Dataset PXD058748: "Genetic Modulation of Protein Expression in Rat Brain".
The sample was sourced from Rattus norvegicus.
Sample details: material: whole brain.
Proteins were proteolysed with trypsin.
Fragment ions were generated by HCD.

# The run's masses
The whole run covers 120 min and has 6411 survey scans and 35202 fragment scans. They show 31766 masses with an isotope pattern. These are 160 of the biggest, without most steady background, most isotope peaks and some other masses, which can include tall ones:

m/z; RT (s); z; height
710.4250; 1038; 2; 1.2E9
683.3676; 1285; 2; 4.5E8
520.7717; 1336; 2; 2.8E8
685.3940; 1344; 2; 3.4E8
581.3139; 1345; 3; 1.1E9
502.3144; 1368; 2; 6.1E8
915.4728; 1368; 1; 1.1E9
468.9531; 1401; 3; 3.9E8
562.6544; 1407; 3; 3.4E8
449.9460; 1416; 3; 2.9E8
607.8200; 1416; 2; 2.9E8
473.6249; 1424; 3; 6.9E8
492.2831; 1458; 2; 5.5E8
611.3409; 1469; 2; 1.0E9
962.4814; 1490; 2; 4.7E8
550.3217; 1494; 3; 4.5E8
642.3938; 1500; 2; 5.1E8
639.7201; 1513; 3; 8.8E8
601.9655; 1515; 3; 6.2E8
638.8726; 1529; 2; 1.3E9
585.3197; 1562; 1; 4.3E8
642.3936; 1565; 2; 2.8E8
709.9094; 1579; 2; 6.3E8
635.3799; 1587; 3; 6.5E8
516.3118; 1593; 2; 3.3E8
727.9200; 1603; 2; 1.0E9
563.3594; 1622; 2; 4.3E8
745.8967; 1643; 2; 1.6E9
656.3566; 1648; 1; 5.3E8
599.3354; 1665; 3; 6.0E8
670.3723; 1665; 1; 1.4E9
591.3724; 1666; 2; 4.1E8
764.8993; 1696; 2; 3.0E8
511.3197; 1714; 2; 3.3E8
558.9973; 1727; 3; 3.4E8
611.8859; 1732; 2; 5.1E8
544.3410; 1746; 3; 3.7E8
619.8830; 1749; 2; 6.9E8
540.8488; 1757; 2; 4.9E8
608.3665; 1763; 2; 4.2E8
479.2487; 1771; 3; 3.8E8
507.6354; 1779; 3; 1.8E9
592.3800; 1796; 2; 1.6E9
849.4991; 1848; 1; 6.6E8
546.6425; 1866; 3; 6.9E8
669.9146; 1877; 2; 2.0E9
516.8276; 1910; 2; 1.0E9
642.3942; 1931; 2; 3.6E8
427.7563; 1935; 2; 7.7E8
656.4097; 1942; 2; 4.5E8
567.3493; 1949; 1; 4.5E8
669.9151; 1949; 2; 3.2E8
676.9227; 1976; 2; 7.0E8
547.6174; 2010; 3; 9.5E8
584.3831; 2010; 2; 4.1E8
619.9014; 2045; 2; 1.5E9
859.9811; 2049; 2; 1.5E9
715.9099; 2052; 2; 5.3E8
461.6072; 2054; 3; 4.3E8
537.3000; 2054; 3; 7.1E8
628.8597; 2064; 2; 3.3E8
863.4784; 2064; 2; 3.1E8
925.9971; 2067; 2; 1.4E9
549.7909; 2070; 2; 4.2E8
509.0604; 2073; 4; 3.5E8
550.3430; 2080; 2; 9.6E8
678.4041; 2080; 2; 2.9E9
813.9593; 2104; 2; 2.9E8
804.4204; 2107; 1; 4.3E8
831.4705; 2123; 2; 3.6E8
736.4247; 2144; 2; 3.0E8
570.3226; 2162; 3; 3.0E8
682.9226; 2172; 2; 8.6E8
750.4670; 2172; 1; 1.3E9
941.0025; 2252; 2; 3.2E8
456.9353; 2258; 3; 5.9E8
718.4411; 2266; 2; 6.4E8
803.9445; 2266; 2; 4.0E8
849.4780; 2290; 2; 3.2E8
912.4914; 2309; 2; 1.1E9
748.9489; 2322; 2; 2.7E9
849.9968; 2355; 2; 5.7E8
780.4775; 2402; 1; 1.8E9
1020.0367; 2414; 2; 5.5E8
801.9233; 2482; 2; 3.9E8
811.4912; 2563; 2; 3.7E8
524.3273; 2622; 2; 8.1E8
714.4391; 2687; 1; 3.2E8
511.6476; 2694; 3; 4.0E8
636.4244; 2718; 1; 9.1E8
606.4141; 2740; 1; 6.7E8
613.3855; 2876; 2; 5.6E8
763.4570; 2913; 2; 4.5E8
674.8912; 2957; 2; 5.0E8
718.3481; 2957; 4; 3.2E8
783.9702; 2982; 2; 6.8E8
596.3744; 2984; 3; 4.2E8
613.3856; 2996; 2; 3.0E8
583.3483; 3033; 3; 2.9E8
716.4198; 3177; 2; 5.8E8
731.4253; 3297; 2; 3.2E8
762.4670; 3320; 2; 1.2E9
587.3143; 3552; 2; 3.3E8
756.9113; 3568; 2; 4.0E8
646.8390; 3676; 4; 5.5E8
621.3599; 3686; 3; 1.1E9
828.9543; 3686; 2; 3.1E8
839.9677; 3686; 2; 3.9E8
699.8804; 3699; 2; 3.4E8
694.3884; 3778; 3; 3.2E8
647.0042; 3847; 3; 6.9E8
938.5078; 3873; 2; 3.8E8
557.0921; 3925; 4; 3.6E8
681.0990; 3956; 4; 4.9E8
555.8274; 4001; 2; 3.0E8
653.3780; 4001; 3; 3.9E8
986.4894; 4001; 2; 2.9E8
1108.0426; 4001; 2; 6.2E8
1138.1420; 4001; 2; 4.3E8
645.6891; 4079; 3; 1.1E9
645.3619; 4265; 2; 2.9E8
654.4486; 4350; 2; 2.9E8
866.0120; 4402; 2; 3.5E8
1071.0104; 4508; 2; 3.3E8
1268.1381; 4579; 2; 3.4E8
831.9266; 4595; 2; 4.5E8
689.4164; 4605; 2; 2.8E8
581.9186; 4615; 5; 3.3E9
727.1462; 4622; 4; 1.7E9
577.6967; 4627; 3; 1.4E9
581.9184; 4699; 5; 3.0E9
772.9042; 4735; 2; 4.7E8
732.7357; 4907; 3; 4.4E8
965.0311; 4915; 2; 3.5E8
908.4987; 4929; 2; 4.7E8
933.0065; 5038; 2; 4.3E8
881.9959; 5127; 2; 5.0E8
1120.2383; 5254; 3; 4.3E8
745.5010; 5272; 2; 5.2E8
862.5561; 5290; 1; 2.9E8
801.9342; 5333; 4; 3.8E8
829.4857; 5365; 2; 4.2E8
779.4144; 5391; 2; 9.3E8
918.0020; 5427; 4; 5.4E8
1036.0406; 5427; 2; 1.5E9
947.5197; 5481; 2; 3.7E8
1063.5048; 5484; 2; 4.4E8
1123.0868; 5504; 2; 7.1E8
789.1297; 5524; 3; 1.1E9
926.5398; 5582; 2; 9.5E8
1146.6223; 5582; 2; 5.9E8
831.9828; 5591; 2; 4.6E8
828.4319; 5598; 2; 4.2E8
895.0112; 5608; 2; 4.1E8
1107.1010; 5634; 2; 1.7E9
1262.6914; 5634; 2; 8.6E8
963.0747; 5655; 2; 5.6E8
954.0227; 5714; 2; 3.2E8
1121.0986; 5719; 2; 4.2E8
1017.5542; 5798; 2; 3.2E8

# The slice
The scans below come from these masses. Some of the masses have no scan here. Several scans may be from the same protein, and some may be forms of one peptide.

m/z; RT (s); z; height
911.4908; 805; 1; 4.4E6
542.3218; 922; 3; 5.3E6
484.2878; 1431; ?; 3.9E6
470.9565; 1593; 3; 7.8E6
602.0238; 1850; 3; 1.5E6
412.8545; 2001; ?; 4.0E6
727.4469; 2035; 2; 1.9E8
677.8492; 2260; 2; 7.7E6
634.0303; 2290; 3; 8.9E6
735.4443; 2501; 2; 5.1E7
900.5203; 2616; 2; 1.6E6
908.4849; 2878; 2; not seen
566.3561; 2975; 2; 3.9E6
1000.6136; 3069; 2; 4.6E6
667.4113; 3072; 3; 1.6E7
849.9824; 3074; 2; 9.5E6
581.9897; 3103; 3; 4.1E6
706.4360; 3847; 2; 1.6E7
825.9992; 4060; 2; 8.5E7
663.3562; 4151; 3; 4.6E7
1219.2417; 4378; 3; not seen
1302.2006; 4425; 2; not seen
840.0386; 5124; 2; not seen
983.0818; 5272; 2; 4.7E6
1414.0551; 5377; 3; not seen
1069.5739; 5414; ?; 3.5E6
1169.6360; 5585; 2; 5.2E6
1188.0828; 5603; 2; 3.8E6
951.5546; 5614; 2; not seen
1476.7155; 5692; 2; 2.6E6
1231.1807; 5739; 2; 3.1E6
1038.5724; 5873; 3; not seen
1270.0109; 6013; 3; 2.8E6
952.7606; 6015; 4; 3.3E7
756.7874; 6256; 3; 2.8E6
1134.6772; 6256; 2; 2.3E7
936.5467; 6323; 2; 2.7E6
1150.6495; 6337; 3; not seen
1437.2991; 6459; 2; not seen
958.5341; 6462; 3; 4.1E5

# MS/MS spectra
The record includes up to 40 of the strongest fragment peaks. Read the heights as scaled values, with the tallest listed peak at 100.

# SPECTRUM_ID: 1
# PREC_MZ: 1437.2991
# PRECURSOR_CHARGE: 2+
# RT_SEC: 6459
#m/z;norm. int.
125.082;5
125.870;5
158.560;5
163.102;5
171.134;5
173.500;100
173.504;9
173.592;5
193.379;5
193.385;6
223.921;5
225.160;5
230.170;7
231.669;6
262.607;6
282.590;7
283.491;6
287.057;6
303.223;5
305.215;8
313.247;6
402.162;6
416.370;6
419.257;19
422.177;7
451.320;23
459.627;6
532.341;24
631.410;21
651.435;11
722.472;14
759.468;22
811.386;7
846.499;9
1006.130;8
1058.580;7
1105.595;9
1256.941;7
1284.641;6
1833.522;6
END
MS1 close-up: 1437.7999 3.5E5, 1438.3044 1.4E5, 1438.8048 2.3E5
Putative peptide: [+304.2071]-NLVQSMQVLSGVFTDVEASLK[+304.2071], probability 90%
Marked peaks: 532.34 b2; 451.32 y1; 759.47 b4; 631.41 b3; 419.26 b1; 722.47 y4; 651.44 y3; 846.50 b5; 1105.60 b7; 305.22 tag ion

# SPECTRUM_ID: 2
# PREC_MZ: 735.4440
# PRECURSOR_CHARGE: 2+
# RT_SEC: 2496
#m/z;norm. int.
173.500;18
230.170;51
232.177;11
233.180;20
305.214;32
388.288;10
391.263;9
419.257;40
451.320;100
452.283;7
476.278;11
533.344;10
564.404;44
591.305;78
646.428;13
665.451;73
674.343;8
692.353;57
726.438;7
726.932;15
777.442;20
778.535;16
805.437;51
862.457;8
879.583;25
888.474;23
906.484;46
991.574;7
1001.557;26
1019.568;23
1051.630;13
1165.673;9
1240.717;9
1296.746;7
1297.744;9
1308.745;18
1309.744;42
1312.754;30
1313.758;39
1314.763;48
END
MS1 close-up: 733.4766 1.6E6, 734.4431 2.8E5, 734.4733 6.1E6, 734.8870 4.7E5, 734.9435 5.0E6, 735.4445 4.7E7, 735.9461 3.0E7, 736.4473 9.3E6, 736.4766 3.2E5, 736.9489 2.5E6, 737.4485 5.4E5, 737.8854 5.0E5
Putative peptide: [+304.2071]-NGDTITIK[+304.2071], probability 99%
Marked peaks: 451.32 y1; 591.31 b3; 665.45 y3; 692.35 b4; 805.44 b5; 906.48 b6; 564.40 y2; 419.26 b1; 305.21 tag ion; 1001.56 b7-H2O; 879.58 y5; 888.47 b6-H2O; 1019.57 b7; 777.44 a5; 778.54 y4; 726.93 precursor-NH3^2+; 1051.63 y7; 476.28 b2; 391.26 a1; 674.34 b4-H2O; 991.57 a7; 726.44 precursor-H2O^2+

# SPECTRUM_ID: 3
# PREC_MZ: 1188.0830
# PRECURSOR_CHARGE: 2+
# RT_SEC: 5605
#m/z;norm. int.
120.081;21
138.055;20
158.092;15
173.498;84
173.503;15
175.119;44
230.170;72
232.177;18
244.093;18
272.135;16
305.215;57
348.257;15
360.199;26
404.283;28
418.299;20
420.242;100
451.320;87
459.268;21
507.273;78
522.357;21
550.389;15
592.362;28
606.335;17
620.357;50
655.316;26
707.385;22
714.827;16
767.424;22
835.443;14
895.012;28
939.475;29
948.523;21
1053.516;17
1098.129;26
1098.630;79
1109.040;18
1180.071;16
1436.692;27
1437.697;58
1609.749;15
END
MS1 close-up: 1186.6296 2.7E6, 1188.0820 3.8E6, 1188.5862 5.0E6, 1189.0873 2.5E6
Putative peptide: [+304.2071]-DSIFGDNMNELQTFVANR, probability 99%
Marked peaks: 420.24 b1; 507.27 b2; 305.22 tag ion; 620.36 b3; 175.12 y1; 939.48 b6; 592.36 a3; 1436.69 y12; 360.20 y3; 767.42 b4; 707.39 y6; 948.52 y8; 120.08 immonium F; 459.27 y4; 244.09 internal NE; 1053.52 b7; 606.34 y5; 272.14 y2-NH3; 158.09 y1-NH3; 835.44 y7

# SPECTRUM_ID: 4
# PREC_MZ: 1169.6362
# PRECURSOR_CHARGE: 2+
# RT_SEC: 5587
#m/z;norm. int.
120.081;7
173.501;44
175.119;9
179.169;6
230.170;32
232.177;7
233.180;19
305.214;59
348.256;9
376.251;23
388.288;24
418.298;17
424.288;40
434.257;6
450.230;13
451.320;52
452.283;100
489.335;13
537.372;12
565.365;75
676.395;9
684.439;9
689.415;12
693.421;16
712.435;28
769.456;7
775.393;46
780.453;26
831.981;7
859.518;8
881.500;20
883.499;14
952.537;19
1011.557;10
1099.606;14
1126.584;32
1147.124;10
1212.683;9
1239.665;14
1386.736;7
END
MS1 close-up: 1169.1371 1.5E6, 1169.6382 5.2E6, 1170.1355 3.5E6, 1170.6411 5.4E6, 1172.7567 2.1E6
Putative peptide: [+304.2071]-FIFGNQDLFATSQNK[+304.2071], probability 99%
Marked peaks: 452.28 b1; 565.37 b2; 305.21 tag ion; 451.32 y1; 424.29 a1; 1126.58 b7; 712.44 b3; 780.45 y4; 881.50 y5; 952.54 y6; 693.42 y3; 883.50 b5; 1239.67 b8; 1099.61 y7; 537.37 a2; 1011.56 b6; 684.44 a3; 676.40 y3-NH3; 1212.68 y8; 120.08 immonium F; 1386.74 b9; 769.46 b4

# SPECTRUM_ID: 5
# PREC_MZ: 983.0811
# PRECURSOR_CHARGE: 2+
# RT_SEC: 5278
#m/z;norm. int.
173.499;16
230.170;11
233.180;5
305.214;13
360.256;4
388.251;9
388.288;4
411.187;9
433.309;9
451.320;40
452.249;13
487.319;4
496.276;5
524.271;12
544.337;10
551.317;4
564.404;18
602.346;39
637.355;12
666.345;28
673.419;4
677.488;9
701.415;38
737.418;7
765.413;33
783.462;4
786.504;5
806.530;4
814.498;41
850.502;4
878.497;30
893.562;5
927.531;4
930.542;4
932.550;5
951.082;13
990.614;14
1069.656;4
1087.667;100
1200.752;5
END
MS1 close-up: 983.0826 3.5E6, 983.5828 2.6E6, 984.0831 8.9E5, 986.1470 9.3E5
Putative peptide: [+304.2071]-M[+15.9949]VDVIPPSEILK[+304.2071], probability 99%
Marked peaks: 1087.67 y7; 814.50 b5-CH4SO; 451.32 y1; 602.35 b3-CH4SO; 701.42 b4-CH4SO; 765.41 b4; 878.50 b5; 666.35 b3; 564.40 y2; 990.61 y6; 305.21 tag ion; 452.25 b1; 951.08 precursor-CH4SO^2+; 524.27 internal PPSEI; 637.36 internal PPSEIL; 544.34 y7^2+; 433.31 y1-H2O; 677.49 y3; 411.19 internal PPSE; 737.42 a4; 893.56 y5; 1200.75 y8; 850.50 a5; 1069.66 y7-H2O; 487.32 b2-CH4SO; 806.53 y4; 551.32 b2

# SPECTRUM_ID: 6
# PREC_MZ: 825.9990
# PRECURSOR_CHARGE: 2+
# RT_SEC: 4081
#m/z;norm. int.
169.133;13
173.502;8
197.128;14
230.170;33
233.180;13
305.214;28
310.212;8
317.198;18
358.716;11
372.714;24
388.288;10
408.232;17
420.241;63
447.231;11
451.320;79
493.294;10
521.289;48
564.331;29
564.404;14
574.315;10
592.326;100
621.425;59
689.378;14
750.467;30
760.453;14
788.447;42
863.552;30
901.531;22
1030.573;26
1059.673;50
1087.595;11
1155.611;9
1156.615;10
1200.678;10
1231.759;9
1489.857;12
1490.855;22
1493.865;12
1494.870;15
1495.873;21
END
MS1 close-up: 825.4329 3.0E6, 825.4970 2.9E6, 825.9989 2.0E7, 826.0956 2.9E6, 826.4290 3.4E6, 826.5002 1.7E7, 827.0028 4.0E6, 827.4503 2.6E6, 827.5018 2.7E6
Putative peptide: [+304.2071]-DTAPVLEGLK[+304.2071], probability 99%
Marked peaks: 592.33 b3; 451.32 y1; 420.24 b1; 621.43 y3; 1059.67 y7; 521.29 b2; 788.45 b5; 863.55 y5; 750.47 y4; 564.33 a3; 305.21 tag ion; 1030.57 b7; 901.53 b6; 760.45 a5; 689.38 b4; 564.40 y2; 197.13 internal PV; 169.13 internal PV-CO; 1087.60 b8; 1200.68 b9; 493.29 a2; 574.32 b3-H2O; 1231.76 y9; 310.21 internal PVL

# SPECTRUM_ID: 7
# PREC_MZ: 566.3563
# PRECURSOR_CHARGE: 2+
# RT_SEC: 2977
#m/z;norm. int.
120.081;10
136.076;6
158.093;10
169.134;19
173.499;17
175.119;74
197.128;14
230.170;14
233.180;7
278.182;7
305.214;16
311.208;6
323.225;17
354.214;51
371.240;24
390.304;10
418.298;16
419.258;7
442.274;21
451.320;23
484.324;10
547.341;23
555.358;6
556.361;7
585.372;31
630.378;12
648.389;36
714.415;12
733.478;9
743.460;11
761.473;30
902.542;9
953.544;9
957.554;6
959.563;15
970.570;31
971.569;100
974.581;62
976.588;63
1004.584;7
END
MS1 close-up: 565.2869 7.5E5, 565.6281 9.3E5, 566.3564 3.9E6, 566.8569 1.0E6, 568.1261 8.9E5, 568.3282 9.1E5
Putative peptide: [+304.2071]-LETLPVR, probability 95%
Marked peaks: 175.12 y1; 354.21 y3-NH3; 648.39 b3; 585.37 y5; 761.47 b4; 371.24 y3; 547.34 b2; 169.13 internal PV-CO; 305.21 tag ion; 418.30 b1; 197.13 internal PV; 714.42 y6; 630.38 b3-H2O; 743.46 b4-H2O; 484.32 y4; 158.09 y1-NH3; 390.30 a1; 733.48 a4

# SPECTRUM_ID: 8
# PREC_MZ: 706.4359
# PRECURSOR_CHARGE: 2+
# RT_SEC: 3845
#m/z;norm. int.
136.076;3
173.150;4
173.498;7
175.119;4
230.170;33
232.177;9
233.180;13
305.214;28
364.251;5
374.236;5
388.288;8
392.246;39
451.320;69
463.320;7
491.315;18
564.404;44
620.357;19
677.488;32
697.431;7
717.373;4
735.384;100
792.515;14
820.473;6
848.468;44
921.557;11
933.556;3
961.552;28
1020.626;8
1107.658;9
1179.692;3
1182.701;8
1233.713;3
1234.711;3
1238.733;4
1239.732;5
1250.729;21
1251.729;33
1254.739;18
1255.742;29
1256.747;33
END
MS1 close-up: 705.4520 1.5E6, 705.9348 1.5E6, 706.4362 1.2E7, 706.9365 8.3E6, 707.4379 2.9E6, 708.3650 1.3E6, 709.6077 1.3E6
Putative peptide: [+304.2071]-SIDDLLK[+304.2071], probability 45% or [+304.2071]-SLDDIIK[+304.2071], probability 45%
Marked peaks for the first candidate: 735.38 b4; 451.32 y1; 848.47 b5; 564.40 y2; 392.25 b1; 677.49 y3; 961.55 b6; 305.21 tag ion; 620.36 b3; 792.52 y4; 1020.63 y6; 697.43 precursor-H2O^2+; 820.47 a5; 364.25 a1; 717.37 b4-H2O; 933.56 a6

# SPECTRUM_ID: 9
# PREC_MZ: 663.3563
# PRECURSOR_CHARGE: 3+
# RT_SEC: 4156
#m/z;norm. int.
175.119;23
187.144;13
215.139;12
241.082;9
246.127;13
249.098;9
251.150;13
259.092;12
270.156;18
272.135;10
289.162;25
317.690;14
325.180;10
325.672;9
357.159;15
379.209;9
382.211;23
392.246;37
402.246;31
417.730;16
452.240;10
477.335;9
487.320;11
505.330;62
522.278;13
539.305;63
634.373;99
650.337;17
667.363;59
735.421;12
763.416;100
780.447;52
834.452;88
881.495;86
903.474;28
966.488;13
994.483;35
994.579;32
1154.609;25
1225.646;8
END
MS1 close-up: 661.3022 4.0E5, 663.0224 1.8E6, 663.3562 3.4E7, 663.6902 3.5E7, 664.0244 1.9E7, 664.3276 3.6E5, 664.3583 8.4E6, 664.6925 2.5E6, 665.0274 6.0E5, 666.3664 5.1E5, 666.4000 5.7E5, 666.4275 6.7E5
Putative peptide: [+304.2071]-SIEEAC[+57.0215]LTLQHLNR, probability 99%
Marked peaks: 763.42 b4; 634.37 b3; 834.45 b5; 881.50 y7; 539.31 y4; 505.33 b2; 667.36 y5; 780.45 y6; 392.25 b1; 994.48 b6; 994.58 y8; 402.25 y3; 289.16 y2; 1154.61 y9; 175.12 y1; 382.21 y6-NH3^2+; 270.16 y4^2+; 650.34 y5-NH3; 522.28 y4-NH3; 187.14 internal LT-CO; 251.15 internal HL; 966.49 a6; 735.42 a4; 259.09 internal EE; 215.14 internal LT; 487.32 b2-H2O; 272.14 y2-NH3; 477.34 a2; 241.08 internal EE-H2O; 325.67 y5-NH3^2+; 379.21 internal LQH; 1225.65 y10

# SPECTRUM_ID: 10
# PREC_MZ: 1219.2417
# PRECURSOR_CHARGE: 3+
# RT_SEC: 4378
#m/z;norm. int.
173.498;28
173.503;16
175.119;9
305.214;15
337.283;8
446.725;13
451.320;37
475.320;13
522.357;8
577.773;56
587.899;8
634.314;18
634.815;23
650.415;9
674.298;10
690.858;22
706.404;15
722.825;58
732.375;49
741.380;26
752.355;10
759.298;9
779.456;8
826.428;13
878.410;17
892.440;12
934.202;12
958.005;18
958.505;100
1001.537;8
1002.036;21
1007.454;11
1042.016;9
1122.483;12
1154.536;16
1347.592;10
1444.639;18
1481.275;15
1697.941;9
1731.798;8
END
Putative peptide: [+304.2071]-RDNSDFDLLTVSETANEPPQDEGNSFNSPR, probability 90%
Marked peaks: 722.83 y13^2+; 577.77 b7^2+; 732.38 b10-H2O^2+; 741.38 b10^2+; 634.82 b8^2+ iso1; 690.86 b9^2+; 634.31 b8^2+; 1444.64 y13; 878.41 y8; 1154.54 b7; 305.21 tag ion; 446.73 b5^2+; 892.44 b5; 1122.48 y10; 1007.45 y9; 674.30 y12^2+; 1347.59 y12; 175.12 y1; 1042.02 b16^2+

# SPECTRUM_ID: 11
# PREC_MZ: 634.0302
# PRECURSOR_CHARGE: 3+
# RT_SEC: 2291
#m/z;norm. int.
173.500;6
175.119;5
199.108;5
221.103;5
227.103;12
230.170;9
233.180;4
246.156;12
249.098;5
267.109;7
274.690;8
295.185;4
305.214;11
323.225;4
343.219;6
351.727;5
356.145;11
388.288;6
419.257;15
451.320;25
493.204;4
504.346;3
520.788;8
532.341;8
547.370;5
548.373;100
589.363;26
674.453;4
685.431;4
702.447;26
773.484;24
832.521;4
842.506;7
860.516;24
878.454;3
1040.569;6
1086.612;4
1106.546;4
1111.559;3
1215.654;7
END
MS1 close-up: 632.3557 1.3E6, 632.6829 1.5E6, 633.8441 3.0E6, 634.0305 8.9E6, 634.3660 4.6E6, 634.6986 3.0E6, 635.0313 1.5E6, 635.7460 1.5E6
Putative peptide: [+304.2071]-NLGLASPEEHPK[+304.2071], probability 99%
Marked peaks: 548.37 y2; 589.36 b3; 702.45 b4; 451.32 y1; 773.48 b5; 860.52 b6; 419.26 b1; 227.10 internal PE; 356.15 internal PEE; 305.21 tag ion; 274.69 y2^2+; 532.34 b2; 520.79 y6^2+; 842.51 b6-H2O; 1215.65 b9; 267.11 internal EH; 343.22 y3^2+; 1040.57 y6; 199.11 internal PE-CO; 249.10 internal EH-H2O; 674.45 a4; 1086.61 b8; 493.20 internal PEEH; 685.43 y3; 832.52 a6; 504.35 a2

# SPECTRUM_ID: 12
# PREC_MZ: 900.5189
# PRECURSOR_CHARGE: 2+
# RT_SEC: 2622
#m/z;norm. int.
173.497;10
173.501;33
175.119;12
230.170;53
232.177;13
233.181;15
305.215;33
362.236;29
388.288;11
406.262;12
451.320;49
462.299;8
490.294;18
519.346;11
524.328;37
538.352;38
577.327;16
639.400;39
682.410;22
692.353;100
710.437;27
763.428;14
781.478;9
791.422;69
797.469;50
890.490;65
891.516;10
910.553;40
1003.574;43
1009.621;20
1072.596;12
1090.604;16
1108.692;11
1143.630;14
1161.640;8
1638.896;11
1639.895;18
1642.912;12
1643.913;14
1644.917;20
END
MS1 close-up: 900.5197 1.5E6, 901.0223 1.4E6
Putative peptide: [+304.2071]-GQSDVVLSATSK[+304.2071], probability 99%
Marked peaks: 692.35 b4; 791.42 b5; 890.49 b6; 797.47 y5; 451.32 y1; 1003.57 b7; 910.55 y6; 639.40 y3; 538.35 y2; 305.22 tag ion; 362.24 b1; 710.44 y4; 1009.62 y7; 490.29 b2; 1090.60 b8; 577.33 b3; 1143.63 b9-H2O; 763.43 a5; 1072.60 b8-H2O; 1108.69 y8; 891.52 precursor-H2O^2+; 1161.64 b9; 462.30 a2

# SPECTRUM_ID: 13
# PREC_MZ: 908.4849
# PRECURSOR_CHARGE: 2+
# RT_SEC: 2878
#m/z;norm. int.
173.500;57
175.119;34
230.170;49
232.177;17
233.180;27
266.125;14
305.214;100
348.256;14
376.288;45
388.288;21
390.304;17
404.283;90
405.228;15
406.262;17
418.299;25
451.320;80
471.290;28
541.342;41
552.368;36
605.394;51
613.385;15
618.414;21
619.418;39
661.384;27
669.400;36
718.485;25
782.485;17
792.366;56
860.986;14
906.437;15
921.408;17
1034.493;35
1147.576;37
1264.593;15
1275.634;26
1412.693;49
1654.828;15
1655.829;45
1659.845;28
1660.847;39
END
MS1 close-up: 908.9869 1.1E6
Putative peptide: [+304.2071]-VHQILEGSNEVMR, probability 99%
Marked peaks: 305.21 tag ion; 404.28 b1; 792.37 y7; 1412.69 y12; 376.29 a1; 541.34 b2; 1147.58 y10; 669.40 b3; 1034.49 y9; 175.12 y1; 1275.63 y11; 921.41 y8; 782.49 b4; 405.23 y3

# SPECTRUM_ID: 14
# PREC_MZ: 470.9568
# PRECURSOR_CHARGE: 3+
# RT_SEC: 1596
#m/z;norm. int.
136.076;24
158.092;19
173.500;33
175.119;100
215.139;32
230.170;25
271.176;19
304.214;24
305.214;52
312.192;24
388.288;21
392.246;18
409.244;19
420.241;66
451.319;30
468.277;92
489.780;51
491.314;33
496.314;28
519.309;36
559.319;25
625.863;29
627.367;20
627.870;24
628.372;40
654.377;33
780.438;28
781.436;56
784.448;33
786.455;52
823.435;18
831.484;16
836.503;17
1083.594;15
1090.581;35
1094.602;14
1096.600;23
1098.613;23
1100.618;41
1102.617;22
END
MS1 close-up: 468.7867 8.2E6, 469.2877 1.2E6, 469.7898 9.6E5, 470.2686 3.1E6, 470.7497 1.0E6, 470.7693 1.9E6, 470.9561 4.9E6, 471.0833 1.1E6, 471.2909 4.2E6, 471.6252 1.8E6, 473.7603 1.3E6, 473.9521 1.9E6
Putative peptide: [+304.2071]-DVLGDRK[+304.2071], probability 99%
Marked peaks: 420.24 b1; 305.21 tag ion; 519.31 b2; 491.31 a2; 451.32 y1; 496.31 y6^2+; 304.21 y2^2+; 392.25 a1

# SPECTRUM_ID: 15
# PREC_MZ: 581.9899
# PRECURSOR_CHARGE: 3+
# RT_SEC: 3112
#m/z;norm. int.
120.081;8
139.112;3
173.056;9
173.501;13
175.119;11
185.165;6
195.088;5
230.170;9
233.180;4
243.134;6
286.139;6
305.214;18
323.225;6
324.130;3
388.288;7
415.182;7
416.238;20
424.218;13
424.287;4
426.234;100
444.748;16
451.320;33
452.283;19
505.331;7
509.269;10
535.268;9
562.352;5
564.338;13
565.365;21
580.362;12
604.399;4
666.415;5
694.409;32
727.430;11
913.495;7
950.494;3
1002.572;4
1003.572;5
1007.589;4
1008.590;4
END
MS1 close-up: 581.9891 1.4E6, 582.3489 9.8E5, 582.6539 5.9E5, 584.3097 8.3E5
Putative peptide: [+304.2071]-FIEHGEFEK[+304.2071], probability 99%
Marked peaks: 451.32 y1; 694.41 b3; 565.37 b2; 416.24 b4^2+; 452.28 b1; 305.21 tag ion; 444.75 b5^2+; 580.36 y2; 727.43 y3; 509.27 b6^2+; 120.08 immonium F; 913.50 y5; 243.13 internal IE; 195.09 internal HG; 562.35 y2-H2O; 666.42 a3; 424.29 a1; 324.13 internal EHG

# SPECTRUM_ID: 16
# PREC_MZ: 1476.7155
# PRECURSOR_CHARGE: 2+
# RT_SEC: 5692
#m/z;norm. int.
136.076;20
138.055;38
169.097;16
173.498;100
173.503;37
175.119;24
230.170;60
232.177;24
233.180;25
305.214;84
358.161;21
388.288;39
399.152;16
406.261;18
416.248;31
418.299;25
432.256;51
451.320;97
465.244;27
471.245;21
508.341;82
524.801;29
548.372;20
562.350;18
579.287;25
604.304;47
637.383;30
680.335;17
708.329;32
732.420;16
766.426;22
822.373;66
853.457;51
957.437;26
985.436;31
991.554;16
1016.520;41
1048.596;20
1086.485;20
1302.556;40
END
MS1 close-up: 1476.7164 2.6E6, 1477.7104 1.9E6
Putative peptide: [+304.2071]-C[+57.0215]NENYTTDFIFNLYSEEGK[+304.2071], probability 99%
Marked peaks: 451.32 y1; 305.21 tag ion; 508.34 y2; 822.37 b4; 853.46 y5; 1016.52 y6; 1302.56 b8; 708.33 b3; 985.44 b5; 637.38 y3; 465.24 b1; 957.44 a5; 579.29 b2; 766.43 y4; 1086.49 b6; 136.08 immonium Y; 680.34 a3

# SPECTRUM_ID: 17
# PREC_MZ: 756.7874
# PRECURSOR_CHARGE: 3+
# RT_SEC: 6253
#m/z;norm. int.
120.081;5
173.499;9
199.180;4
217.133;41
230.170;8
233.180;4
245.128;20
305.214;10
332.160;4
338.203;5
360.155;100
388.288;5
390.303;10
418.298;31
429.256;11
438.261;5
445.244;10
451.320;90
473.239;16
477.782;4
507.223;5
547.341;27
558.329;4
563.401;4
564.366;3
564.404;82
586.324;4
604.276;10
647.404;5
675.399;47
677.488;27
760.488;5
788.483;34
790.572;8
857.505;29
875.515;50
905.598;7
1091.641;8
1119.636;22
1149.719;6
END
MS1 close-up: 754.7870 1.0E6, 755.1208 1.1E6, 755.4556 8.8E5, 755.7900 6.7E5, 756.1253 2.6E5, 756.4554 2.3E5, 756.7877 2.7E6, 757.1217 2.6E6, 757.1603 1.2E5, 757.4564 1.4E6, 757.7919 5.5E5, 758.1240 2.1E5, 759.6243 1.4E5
Putative peptide: [+304.2071]-IEQLSPFPFDLLLK[+304.2071], probability 99%
Marked peaks: 360.16 internal PFD; 451.32 y1; 564.40 y2; 875.52 b5; 675.40 b3; 217.13 internal PF-CO; 788.48 b4; 418.30 b1; 857.51 b5-H2O; 547.34 b2; 677.49 y3; 1119.64 b7; 245.13 internal PF; 473.24 internal PFDL; 445.24 internal LSPF; 305.21 tag ion; 604.28 internal PFPFD; 390.30 a1; 790.57 y4; 1091.64 a7; 905.60 y5; 1149.72 y7; 760.49 a4; 647.40 a3; 120.08 immonium F; 507.22 internal FPFD; 586.32 internal PFDLL; 332.16 internal SPF

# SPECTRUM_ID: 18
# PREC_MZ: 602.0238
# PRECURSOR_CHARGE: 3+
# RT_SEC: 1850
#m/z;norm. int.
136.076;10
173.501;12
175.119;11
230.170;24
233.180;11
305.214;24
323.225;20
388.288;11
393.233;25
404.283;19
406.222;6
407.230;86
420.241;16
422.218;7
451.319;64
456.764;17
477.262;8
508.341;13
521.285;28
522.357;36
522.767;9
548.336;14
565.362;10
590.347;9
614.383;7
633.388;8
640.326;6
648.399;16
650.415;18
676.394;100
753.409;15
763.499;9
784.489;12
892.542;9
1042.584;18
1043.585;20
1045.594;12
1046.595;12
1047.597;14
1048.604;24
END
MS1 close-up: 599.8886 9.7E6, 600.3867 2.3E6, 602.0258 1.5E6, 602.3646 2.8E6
Putative peptide: [+304.2071]-VSGQHVEIQAK[+304.2071], probability 99%
Marked peaks: 676.39 b4; 407.23 b5^2+; 451.32 y1; 522.36 y2; 521.29 b7^2+; 305.21 tag ion; 404.28 b1; 650.42 y3; 456.76 b6^2+; 648.40 a4; 548.34 b3; 892.54 y5; 763.50 y4; 633.39 y3-NH3; 422.22 internal GQHV

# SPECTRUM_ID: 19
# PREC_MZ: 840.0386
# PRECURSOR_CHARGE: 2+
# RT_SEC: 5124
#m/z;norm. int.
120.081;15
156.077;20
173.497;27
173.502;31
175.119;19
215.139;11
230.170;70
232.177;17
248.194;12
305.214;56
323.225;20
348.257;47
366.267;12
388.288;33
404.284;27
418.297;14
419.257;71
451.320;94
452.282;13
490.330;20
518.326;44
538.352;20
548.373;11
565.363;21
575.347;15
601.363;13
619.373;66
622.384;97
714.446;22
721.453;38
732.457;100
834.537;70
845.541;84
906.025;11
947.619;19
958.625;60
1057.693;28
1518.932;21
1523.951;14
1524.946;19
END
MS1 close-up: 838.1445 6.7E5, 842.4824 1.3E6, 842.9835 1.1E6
Putative peptide: [+304.2071]-NVTLILVGNK[+304.2071], probability 99%
Marked peaks: 732.46 b4; 622.38 y3; 451.32 y1; 845.54 b5; 419.26 b1; 834.54 y5; 619.37 b3; 958.63 b6; 305.21 tag ion; 518.33 b2; 721.45 y4; 1057.69 b7; 714.45 b4-H2O; 565.36 y2; 490.33 a2; 947.62 y6; 601.36 b3-H2O; 215.14 internal TL

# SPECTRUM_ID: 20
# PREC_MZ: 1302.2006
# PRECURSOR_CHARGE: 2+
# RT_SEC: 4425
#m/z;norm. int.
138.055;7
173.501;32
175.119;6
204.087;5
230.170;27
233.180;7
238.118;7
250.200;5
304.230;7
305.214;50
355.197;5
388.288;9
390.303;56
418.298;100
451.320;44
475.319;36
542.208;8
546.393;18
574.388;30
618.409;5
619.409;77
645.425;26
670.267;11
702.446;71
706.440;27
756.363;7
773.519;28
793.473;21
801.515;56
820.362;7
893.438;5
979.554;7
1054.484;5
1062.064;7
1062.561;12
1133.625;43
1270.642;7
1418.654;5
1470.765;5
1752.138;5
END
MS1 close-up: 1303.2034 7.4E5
Putative peptide: [+304.2071]-LGVAGVPEDAEQPGWSSPAK[+304.2071], probability 99%
Marked peaks: 418.30 b1; 619.41 y3; 702.45 b5; 801.52 b6; 390.30 a1; 305.21 tag ion; 451.32 y1; 1133.63 y8; 475.32 b2; 574.39 b3; 773.52 a6; 706.44 y4; 645.43 b4; 793.47 y5; 546.39 a3; 670.27 internal PEDAEQ; 542.21 internal PEDAE; 979.55 y6; 1470.77 b12; 893.44 y14-NH3^2+

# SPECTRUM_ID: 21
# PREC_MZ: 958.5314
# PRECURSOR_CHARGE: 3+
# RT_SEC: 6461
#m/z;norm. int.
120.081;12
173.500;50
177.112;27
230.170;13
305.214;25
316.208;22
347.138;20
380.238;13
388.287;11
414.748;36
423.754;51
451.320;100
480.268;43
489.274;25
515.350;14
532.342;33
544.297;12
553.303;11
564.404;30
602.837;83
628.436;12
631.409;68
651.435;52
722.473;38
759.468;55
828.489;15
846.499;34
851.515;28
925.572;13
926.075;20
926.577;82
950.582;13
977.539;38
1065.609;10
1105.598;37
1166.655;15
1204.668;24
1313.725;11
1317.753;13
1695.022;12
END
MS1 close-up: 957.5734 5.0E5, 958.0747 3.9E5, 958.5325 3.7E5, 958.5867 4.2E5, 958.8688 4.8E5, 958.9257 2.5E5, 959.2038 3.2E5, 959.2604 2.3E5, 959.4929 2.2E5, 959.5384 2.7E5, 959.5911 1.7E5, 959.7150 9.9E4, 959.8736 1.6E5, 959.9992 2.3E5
Same neutral mass as scan 1, in a different charge state and at about the same time. Shared peaks include scan 1's b2, b3, b4, b5, b7, y1, y3 and y4.
Putative peptide: [+304.2071]-NLVQSMQVLSGVFTDVEASLK[+304.2071], probability 99%
Marked peaks: 451.32 y1; 631.41 b3; 759.47 b4; 651.44 y3; 722.47 y4; 977.54 b6; 1105.60 b7; 846.50 b5; 532.34 b2; 564.40 y2; 851.52 y5; 305.21 tag ion; 1204.67 b8; 347.14 internal QSM; 1166.66 y8; 828.49 b5-H2O; 950.58 y6; 1317.75 b9; 120.08 immonium F; 1313.73 y9; 1065.61 y7

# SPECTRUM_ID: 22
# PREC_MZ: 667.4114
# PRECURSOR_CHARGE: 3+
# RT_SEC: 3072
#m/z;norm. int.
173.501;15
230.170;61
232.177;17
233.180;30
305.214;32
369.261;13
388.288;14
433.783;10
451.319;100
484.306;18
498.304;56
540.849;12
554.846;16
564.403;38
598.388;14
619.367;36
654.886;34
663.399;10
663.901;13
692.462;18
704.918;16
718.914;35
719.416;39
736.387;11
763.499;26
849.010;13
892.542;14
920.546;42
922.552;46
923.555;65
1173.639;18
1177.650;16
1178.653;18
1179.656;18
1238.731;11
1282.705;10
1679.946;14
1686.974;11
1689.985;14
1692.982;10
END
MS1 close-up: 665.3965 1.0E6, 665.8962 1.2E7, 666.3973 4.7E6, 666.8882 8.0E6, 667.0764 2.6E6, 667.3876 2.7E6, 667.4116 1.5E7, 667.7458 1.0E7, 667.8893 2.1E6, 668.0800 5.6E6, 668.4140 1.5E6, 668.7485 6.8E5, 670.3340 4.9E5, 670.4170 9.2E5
Putative peptide: [+304.2071]-K[+304.2071]EEIEAQIK[+304.2071], probability 99%
Marked peaks: 451.32 y1; 498.30 b3^2+; 719.42 b7^2+ iso1; 564.40 y2; 619.37 b5^2+; 718.91 b7^2+; 654.89 b6^2+; 305.21 tag ion; 763.50 y4; 692.46 y3; 554.85 b4^2+; 892.54 y5; 369.26 b1^2+; 433.78 b2^2+

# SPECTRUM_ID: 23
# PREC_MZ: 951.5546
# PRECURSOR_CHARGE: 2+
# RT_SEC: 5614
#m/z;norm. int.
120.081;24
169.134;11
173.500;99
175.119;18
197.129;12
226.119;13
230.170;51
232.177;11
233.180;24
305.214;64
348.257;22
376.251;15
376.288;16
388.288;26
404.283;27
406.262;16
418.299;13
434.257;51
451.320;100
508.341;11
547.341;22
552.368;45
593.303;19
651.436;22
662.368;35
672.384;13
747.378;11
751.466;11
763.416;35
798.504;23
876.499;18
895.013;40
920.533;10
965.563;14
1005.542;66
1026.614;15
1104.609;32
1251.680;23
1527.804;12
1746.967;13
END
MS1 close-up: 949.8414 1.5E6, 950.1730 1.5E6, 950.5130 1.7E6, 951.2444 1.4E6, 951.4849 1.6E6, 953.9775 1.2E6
Putative peptide: [+304.2071]-ELDTIEVFVTK[+304.2071], probability 99%
Marked peaks: 451.32 y1; 1005.54 b6; 305.21 tag ion; 434.26 b1; 552.37 y2; 763.42 b4; 662.37 b3; 1104.61 b7; 120.08 immonium F; 798.50 y4; 1251.68 b8; 547.34 b2; 651.44 y3; 876.50 b5; 406.26 a1; 1026.61 y6

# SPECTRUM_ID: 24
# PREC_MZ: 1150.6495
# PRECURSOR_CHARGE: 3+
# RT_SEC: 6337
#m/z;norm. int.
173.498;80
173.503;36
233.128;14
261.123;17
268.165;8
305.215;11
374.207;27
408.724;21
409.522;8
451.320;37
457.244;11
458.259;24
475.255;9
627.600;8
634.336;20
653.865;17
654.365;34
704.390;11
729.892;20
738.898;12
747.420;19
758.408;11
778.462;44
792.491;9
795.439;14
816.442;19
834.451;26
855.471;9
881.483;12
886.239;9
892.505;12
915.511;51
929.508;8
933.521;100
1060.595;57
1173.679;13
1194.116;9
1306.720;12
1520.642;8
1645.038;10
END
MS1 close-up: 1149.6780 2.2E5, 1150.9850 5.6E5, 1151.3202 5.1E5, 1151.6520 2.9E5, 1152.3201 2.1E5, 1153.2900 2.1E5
Putative peptide: [+304.2071]-EAEISVPYLTSITALVVWLPANPTEK[+304.2071], probability 90%
Marked peaks: 933.52 b6; 1060.60 y7; 915.51 b6-H2O; 778.46 y4; 451.32 y1; 374.21 internal PYL; 834.45 b5; 634.34 b3; 747.42 b4; 816.44 b5-H2O; 261.12 internal PY; 233.13 internal PY-CO; 1173.68 y8; 892.51 y5; 1306.72 b9; 305.22 tag ion; 475.26 internal PYLT

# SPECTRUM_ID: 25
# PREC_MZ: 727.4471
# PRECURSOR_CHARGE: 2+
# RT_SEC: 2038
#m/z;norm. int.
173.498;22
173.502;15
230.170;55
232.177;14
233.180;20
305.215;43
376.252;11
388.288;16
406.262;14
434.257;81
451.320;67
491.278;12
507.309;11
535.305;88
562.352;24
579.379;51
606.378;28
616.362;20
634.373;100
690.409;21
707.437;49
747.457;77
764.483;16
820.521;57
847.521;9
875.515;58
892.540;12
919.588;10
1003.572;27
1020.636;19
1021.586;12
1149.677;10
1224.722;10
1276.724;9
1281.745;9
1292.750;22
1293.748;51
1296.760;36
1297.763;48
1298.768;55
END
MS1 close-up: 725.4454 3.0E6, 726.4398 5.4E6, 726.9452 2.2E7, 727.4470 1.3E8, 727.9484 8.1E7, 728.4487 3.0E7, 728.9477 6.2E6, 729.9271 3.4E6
Putative peptide: [+304.2071]-ETVLQQK[+304.2071], probability 99%
Marked peaks: 634.37 b3; 535.31 b2; 434.26 b1; 747.46 b4; 451.32 y1; 875.52 b5; 820.52 y4; 579.38 y2; 707.44 y3; 305.22 tag ion; 606.38 a3; 1003.57 b6; 562.35 y2-NH3; 690.41 y3-NH3; 616.36 b3-H2O; 1020.64 y6; 406.26 a1; 507.31 a2; 919.59 y5; 847.52 a5

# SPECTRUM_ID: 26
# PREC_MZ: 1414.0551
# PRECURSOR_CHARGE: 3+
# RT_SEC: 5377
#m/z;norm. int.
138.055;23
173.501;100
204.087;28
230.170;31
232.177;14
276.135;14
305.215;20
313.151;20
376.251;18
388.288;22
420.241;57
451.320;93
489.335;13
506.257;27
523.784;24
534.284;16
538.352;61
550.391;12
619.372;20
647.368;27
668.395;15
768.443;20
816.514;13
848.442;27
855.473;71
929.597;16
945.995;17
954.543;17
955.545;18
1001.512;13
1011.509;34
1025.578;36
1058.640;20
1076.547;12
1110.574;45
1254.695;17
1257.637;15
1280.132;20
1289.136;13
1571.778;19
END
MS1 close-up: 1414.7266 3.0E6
Putative peptide: [+304.2071]-DNLSNYVFQGQHPLTLNESNPNTVEVAVSTESK[+304.2071], probability 90%
Marked peaks: 451.32 y1; 855.47 y5; 538.35 y2; 420.24 b1; 1110.57 b7; 1025.58 y7; 1011.51 b6; 647.37 b3; 848.44 b5; 1280.13 b20-NH3^2+; 768.44 y4; 619.37 a3; 313.15 internal PNT; 305.22 tag ion; 955.55 y6 iso1; 954.54 y6; 534.28 b2; 1257.64 b8; 276.14 internal FQ; 1001.51 b15-NH3^2+

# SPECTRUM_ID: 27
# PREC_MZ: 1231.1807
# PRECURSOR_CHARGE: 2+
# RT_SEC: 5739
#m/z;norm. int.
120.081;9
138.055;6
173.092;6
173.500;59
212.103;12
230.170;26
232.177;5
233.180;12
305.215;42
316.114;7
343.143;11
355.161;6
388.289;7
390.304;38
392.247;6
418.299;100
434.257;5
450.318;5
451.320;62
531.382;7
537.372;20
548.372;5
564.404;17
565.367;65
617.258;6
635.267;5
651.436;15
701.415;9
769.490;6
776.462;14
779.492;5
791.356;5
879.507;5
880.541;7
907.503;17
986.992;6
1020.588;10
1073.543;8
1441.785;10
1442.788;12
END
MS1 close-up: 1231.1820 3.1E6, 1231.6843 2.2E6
Putative peptide: [+304.2071]-LFPNMLPSTFETQSIK[+304.2071], probability 99%
Marked peaks: 418.30 b1; 565.37 b2; 451.32 y1; 305.22 tag ion; 390.30 a1; 537.37 a2; 907.50 b5; 564.40 y2; 651.44 y3; 776.46 b4; 1442.79 y10 iso1; 212.10 internal PN; 343.14 internal PNM; 1020.59 b6; 1441.79 y10; 120.08 immonium F; 880.54 y5; 879.51 a5; 779.49 y4

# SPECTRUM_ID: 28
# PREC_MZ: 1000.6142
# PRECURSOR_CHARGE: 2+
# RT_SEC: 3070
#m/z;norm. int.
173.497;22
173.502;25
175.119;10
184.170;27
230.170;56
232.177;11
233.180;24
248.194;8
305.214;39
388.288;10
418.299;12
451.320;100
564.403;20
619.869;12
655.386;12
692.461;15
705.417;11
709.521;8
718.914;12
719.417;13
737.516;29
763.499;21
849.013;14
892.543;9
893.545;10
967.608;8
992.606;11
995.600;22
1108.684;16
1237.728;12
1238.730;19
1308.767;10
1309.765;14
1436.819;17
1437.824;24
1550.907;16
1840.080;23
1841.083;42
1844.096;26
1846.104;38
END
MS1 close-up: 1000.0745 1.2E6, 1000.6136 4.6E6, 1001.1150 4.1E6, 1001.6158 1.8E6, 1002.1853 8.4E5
The same neutral mass as scan 22, in a different charge state and at about the same time. Recurring here: that scan's b7^2+, y1, y2, y3, y4 and y5.
Putative peptide: [+304.2071]-K[+304.2071]EEIEAQIK[+304.2071], probability 99%
Marked peaks: 451.32 y1; 305.21 tag ion; 737.52 b1; 1437.82 b7 iso1; 995.60 b3; 763.50 y4; 564.40 y2; 1436.82 b7; 1108.68 b4; 692.46 y3; 1309.77 b6 iso1; 719.42 b7^2+ iso1; 1237.73 b5; 718.91 b7^2+; 1308.77 b6; 893.55 y5 iso1; 892.54 y5; 709.52 a1; 967.61 a3

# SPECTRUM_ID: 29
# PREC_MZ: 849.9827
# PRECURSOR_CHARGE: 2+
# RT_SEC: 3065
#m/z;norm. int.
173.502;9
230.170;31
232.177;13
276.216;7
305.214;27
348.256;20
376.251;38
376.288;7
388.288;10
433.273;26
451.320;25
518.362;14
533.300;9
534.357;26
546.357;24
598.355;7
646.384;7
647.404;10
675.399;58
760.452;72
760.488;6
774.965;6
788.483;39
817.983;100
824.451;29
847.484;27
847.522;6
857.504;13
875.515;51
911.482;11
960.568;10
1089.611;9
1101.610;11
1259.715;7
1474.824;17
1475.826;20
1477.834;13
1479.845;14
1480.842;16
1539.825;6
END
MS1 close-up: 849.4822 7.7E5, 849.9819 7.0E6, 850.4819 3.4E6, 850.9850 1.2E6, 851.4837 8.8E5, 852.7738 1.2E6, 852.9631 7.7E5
Putative peptide: [+304.2071]-AGLELSPEM[+15.9949]K[+304.2071], probability 99%
Marked peaks: 817.98 precursor-CH4SO^2+; 760.45 y4-CH4SO; 675.40 b4; 875.52 b6; 788.48 b5; 376.25 b1; 824.45 y4; 305.21 tag ion; 847.48 y5-CH4SO; 534.36 y2-CH4SO; 433.27 b2; 451.32 y1; 546.36 b3; 348.26 a1; 518.36 a3; 857.50 b6-H2O; 1101.61 b8; 911.48 y5; 647.40 a4; 960.57 y6-CH4SO; 1089.61 y7-CH4SO; 598.36 y2; 1259.72 y9-CH4SO; 760.49 a5; 847.52 a6

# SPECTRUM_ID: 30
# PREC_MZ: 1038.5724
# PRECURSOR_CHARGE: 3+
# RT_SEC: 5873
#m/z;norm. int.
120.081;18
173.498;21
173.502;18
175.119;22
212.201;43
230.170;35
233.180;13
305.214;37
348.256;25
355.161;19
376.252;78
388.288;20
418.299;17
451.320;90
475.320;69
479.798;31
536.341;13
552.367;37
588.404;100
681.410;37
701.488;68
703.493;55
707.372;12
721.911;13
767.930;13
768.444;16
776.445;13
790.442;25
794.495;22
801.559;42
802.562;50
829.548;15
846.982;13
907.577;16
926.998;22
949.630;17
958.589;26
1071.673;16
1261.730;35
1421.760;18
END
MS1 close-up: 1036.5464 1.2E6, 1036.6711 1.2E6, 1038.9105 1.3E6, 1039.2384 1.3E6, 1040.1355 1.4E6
Putative peptide: [+304.2071]-AVIIQELENQHLC[+57.0215]PEQILETK[+304.2071], probability 99%
Marked peaks: 588.40 b3; 451.32 y1; 376.25 b1; 475.32 b2; 701.49 b4; 552.37 y2; 681.41 y3; 305.21 tag ion; 1261.73 y8; 958.59 b6; 790.44 b11^2+; 348.26 a1; 794.50 y4; 927.00 b13^2+; 355.16 internal PEQ; 1421.76 y9; 1071.67 b7; 907.58 y5; 829.55 b5; 846.98 b12^2+; 767.93 y10^2+

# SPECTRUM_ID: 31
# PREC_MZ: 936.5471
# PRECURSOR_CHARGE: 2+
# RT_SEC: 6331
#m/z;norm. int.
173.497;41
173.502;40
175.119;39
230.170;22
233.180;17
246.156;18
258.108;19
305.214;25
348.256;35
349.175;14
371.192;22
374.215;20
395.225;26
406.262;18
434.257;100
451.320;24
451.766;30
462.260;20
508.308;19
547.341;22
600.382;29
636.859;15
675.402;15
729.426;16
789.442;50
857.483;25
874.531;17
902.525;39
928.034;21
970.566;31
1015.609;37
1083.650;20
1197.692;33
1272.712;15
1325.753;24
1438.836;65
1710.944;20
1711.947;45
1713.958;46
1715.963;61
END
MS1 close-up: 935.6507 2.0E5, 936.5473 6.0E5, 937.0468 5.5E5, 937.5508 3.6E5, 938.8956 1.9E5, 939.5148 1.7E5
Putative peptide: [+304.2071]-ELQNLIQELLQAR, probability 99%
Marked peaks: 434.26 b1; 1438.84 y12; 789.44 b4; 175.12 y1; 902.53 b5; 1015.61 b6; 1197.69 y10; 970.57 y8; 600.38 y5; 305.21 tag ion; 857.48 y7; 1325.75 y11; 371.19 internal IQE; 547.34 b2; 928.03 precursor-NH3^2+; 374.22 y3; 1083.65 y9; 258.11 internal QE; 406.26 a1; 246.16 y2; 874.53 a5; 729.43 y6; 1272.71 b8; 675.40 b3

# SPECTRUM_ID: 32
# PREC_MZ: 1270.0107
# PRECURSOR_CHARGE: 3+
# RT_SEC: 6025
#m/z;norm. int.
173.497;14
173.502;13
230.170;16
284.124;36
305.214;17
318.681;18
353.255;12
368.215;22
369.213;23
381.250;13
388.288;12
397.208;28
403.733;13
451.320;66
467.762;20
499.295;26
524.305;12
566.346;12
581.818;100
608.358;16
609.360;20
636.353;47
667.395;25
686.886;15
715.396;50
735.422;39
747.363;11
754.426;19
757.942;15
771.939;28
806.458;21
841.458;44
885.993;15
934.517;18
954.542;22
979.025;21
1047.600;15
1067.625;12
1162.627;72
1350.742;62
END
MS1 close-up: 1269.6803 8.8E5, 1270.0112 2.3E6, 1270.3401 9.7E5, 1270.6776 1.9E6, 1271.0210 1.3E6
Putative peptide: [+304.2071]-GHHVAQLDPLGILDADLDSSVPADIISSTDK[+304.2071], probability 99%
Marked peaks: 581.82 b8^2+; 1162.63 b8; 451.32 y1; 1350.74 y10; 715.40 b11^2+; 636.35 b3; 841.46 y5; 735.42 b4; 284.12 internal PAD; 771.94 b12^2+; 397.21 internal PADI; 499.30 b2; 667.40 y3; 368.22 b4^2+; 954.54 y6; 806.46 b5; 979.03 b16^2+; 467.76 b6^2+; 609.36 internal PLGILD; 754.43 y4; 934.52 b6; 318.68 b3^2+; 305.21 tag ion; 608.36 a3; 1047.60 b7; 885.99 b14^2+; 686.89 b10^2+; 381.25 internal PLGI; 403.73 b5^2+; 566.35 y2; 524.31 b7^2+; 1067.63 y7

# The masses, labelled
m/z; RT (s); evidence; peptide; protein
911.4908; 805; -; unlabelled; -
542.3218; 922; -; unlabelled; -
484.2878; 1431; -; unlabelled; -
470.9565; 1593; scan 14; [+304.2071]-DVLGDRK[+304.2071]; Myo5a
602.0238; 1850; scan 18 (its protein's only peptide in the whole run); [+304.2071]-VSGQHVEIQAK[+304.2071]; Rgma (rests on one peptide)
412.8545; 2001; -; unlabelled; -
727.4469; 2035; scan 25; [+304.2071]-ETVLQQK[+304.2071]; Nptx1
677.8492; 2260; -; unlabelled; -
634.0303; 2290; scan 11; [+304.2071]-NLGLASPEEHPK[+304.2071]; Pals1
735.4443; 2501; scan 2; [+304.2071]-NGDTITIK[+304.2071]; Fabp3
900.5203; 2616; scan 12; [+304.2071]-GQSDVVLSATSK[+304.2071]; Aftph
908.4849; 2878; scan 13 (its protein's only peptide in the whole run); [+304.2071]-VHQILEGSNEVMR; Acad8 (rests on one peptide)
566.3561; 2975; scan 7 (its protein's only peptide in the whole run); [+304.2071]-LETLPVR; Prosapip1 (rests on one peptide)
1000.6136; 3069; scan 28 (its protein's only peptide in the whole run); [+304.2071]-K[+304.2071]EEIEAQIK[+304.2071]; Psmd9 (rests on one peptide)
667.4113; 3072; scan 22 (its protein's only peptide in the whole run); [+304.2071]-K[+304.2071]EEIEAQIK[+304.2071]; Psmd9 (rests on one peptide)
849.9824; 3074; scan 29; [+304.2071]-AGLELSPEM[+15.9949]K[+304.2071]; Calb1
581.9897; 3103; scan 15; [+304.2071]-FIEHGEFEK[+304.2071]; Pals1
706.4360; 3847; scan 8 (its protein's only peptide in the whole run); [+304.2071]-SIDDLLK[+304.2071] (I or L uncertain); Mmrn1 (rests on one peptide)
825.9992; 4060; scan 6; [+304.2071]-DTAPVLEGLK[+304.2071]; Letm1
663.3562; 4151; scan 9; [+304.2071]-SIEEAC[+57.0215]LTLQHLNR; Map1a
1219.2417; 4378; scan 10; [+304.2071]-RDNSDFDLLTVSETANEPPQDEGNSFNSPR; Eif3d
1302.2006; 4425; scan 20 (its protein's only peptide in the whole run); [+304.2071]-LGVAGVPEDAEQPGWSSPAK[+304.2071]; Abl2 (rests on one peptide)
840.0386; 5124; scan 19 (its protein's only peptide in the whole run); [+304.2071]-NVTLILVGNK[+304.2071]; Rerg (rests on one peptide)
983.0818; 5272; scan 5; [+304.2071]-M[+15.9949]VDVIPPSEILK[+304.2071]; Letm1
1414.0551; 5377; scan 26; [+304.2071]-DNLSNYVFQGQHPLTLNESNPNTVEVAVSTESK[+304.2071]; Grin2a
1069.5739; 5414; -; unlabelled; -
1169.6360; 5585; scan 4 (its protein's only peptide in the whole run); [+304.2071]-FIFGNQDLFATSQNK[+304.2071]; Itch (rests on one peptide)
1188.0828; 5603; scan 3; [+304.2071]-DSIFGDNMNELQTFVANR; Grin2a
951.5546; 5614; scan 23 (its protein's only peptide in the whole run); [+304.2071]-ELDTIEVFVTK[+304.2071]; Abhd17a (rests on one peptide)
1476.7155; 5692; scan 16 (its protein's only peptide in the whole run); [+304.2071]-C[+57.0215]NENYTTDFIFNLYSEEGK[+304.2071]; Pfkm (rests on one peptide)
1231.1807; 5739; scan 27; [+304.2071]-LFPNMLPSTFETQSIK[+304.2071]; Letm1
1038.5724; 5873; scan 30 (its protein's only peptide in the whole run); [+304.2071]-AVIIQELENQHLC[+57.0215]PEQILETK[+304.2071]; Thsd7a (rests on one peptide)
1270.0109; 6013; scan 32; [+304.2071]-GHHVAQLDPLGILDADLDSSVPADIISSTDK[+304.2071]; Ogdh
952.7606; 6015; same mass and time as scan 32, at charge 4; [+304.2071]-GHHVAQLDPLGILDADLDSSVPADIISSTDK[+304.2071]; Ogdh
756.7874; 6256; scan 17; [+304.2071]-IEQLSPFPFDLLLK[+304.2071]; Ogdh
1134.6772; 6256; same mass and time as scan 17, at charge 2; [+304.2071]-IEQLSPFPFDLLLK[+304.2071]; Ogdh
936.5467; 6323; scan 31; [+304.2071]-ELQNLIQELLQAR; Calb1
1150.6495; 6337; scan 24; [+304.2071]-EAEISVPYLTSITALVVWLPANPTEK[+304.2071]; Map1a
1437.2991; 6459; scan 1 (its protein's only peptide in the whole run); [+304.2071]-NLVQSMQVLSGVFTDVEASLK[+304.2071]; Ptpn23 (rests on one peptide)
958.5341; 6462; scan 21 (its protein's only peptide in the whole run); [+304.2071]-NLVQSMQVLSGVFTDVEASLK[+304.2071]; Ptpn23 (rests on one peptide)

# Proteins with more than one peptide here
- Scans 3 and 26: 2 peptides of Glutamate receptor ionotropic, NMDA 2A (Grin2a, Q00959). These scans cover residues 953-970 and 973-1005 of its 1464 residues.
- Scans 5, 6 and 27: 3 peptides of Mitochondrial proton/calcium exchanger protein (Letm1, Q5XIN6). These scans cover residues 230-245 and 514-535 of its 739 residues.
- Scans 9 and 24: 2 peptides of Microtubule-associated protein 1A (Map1a, P34926). These scans cover residues 155-168 and 236-261 of its 2774 residues.
- Scans 11 and 15: 2 peptides of Protein PALS1 (Pals1, B4F7E7). These scans cover residues 20-31 and 545-553 of its 675 residues.
- Scans 17 and 32: 2 peptides of 2-oxoglutarate dehydrogenase complex component E1 (Ogdh, Q5XI78). These scans cover residues 141-171 and 930-943 of its 1023 residues.
- Scans 29 and 31: 2 peptides of Calbindin (Calb1, P07171). These scans cover residues 35-47 and 50-59 of its 261 residues.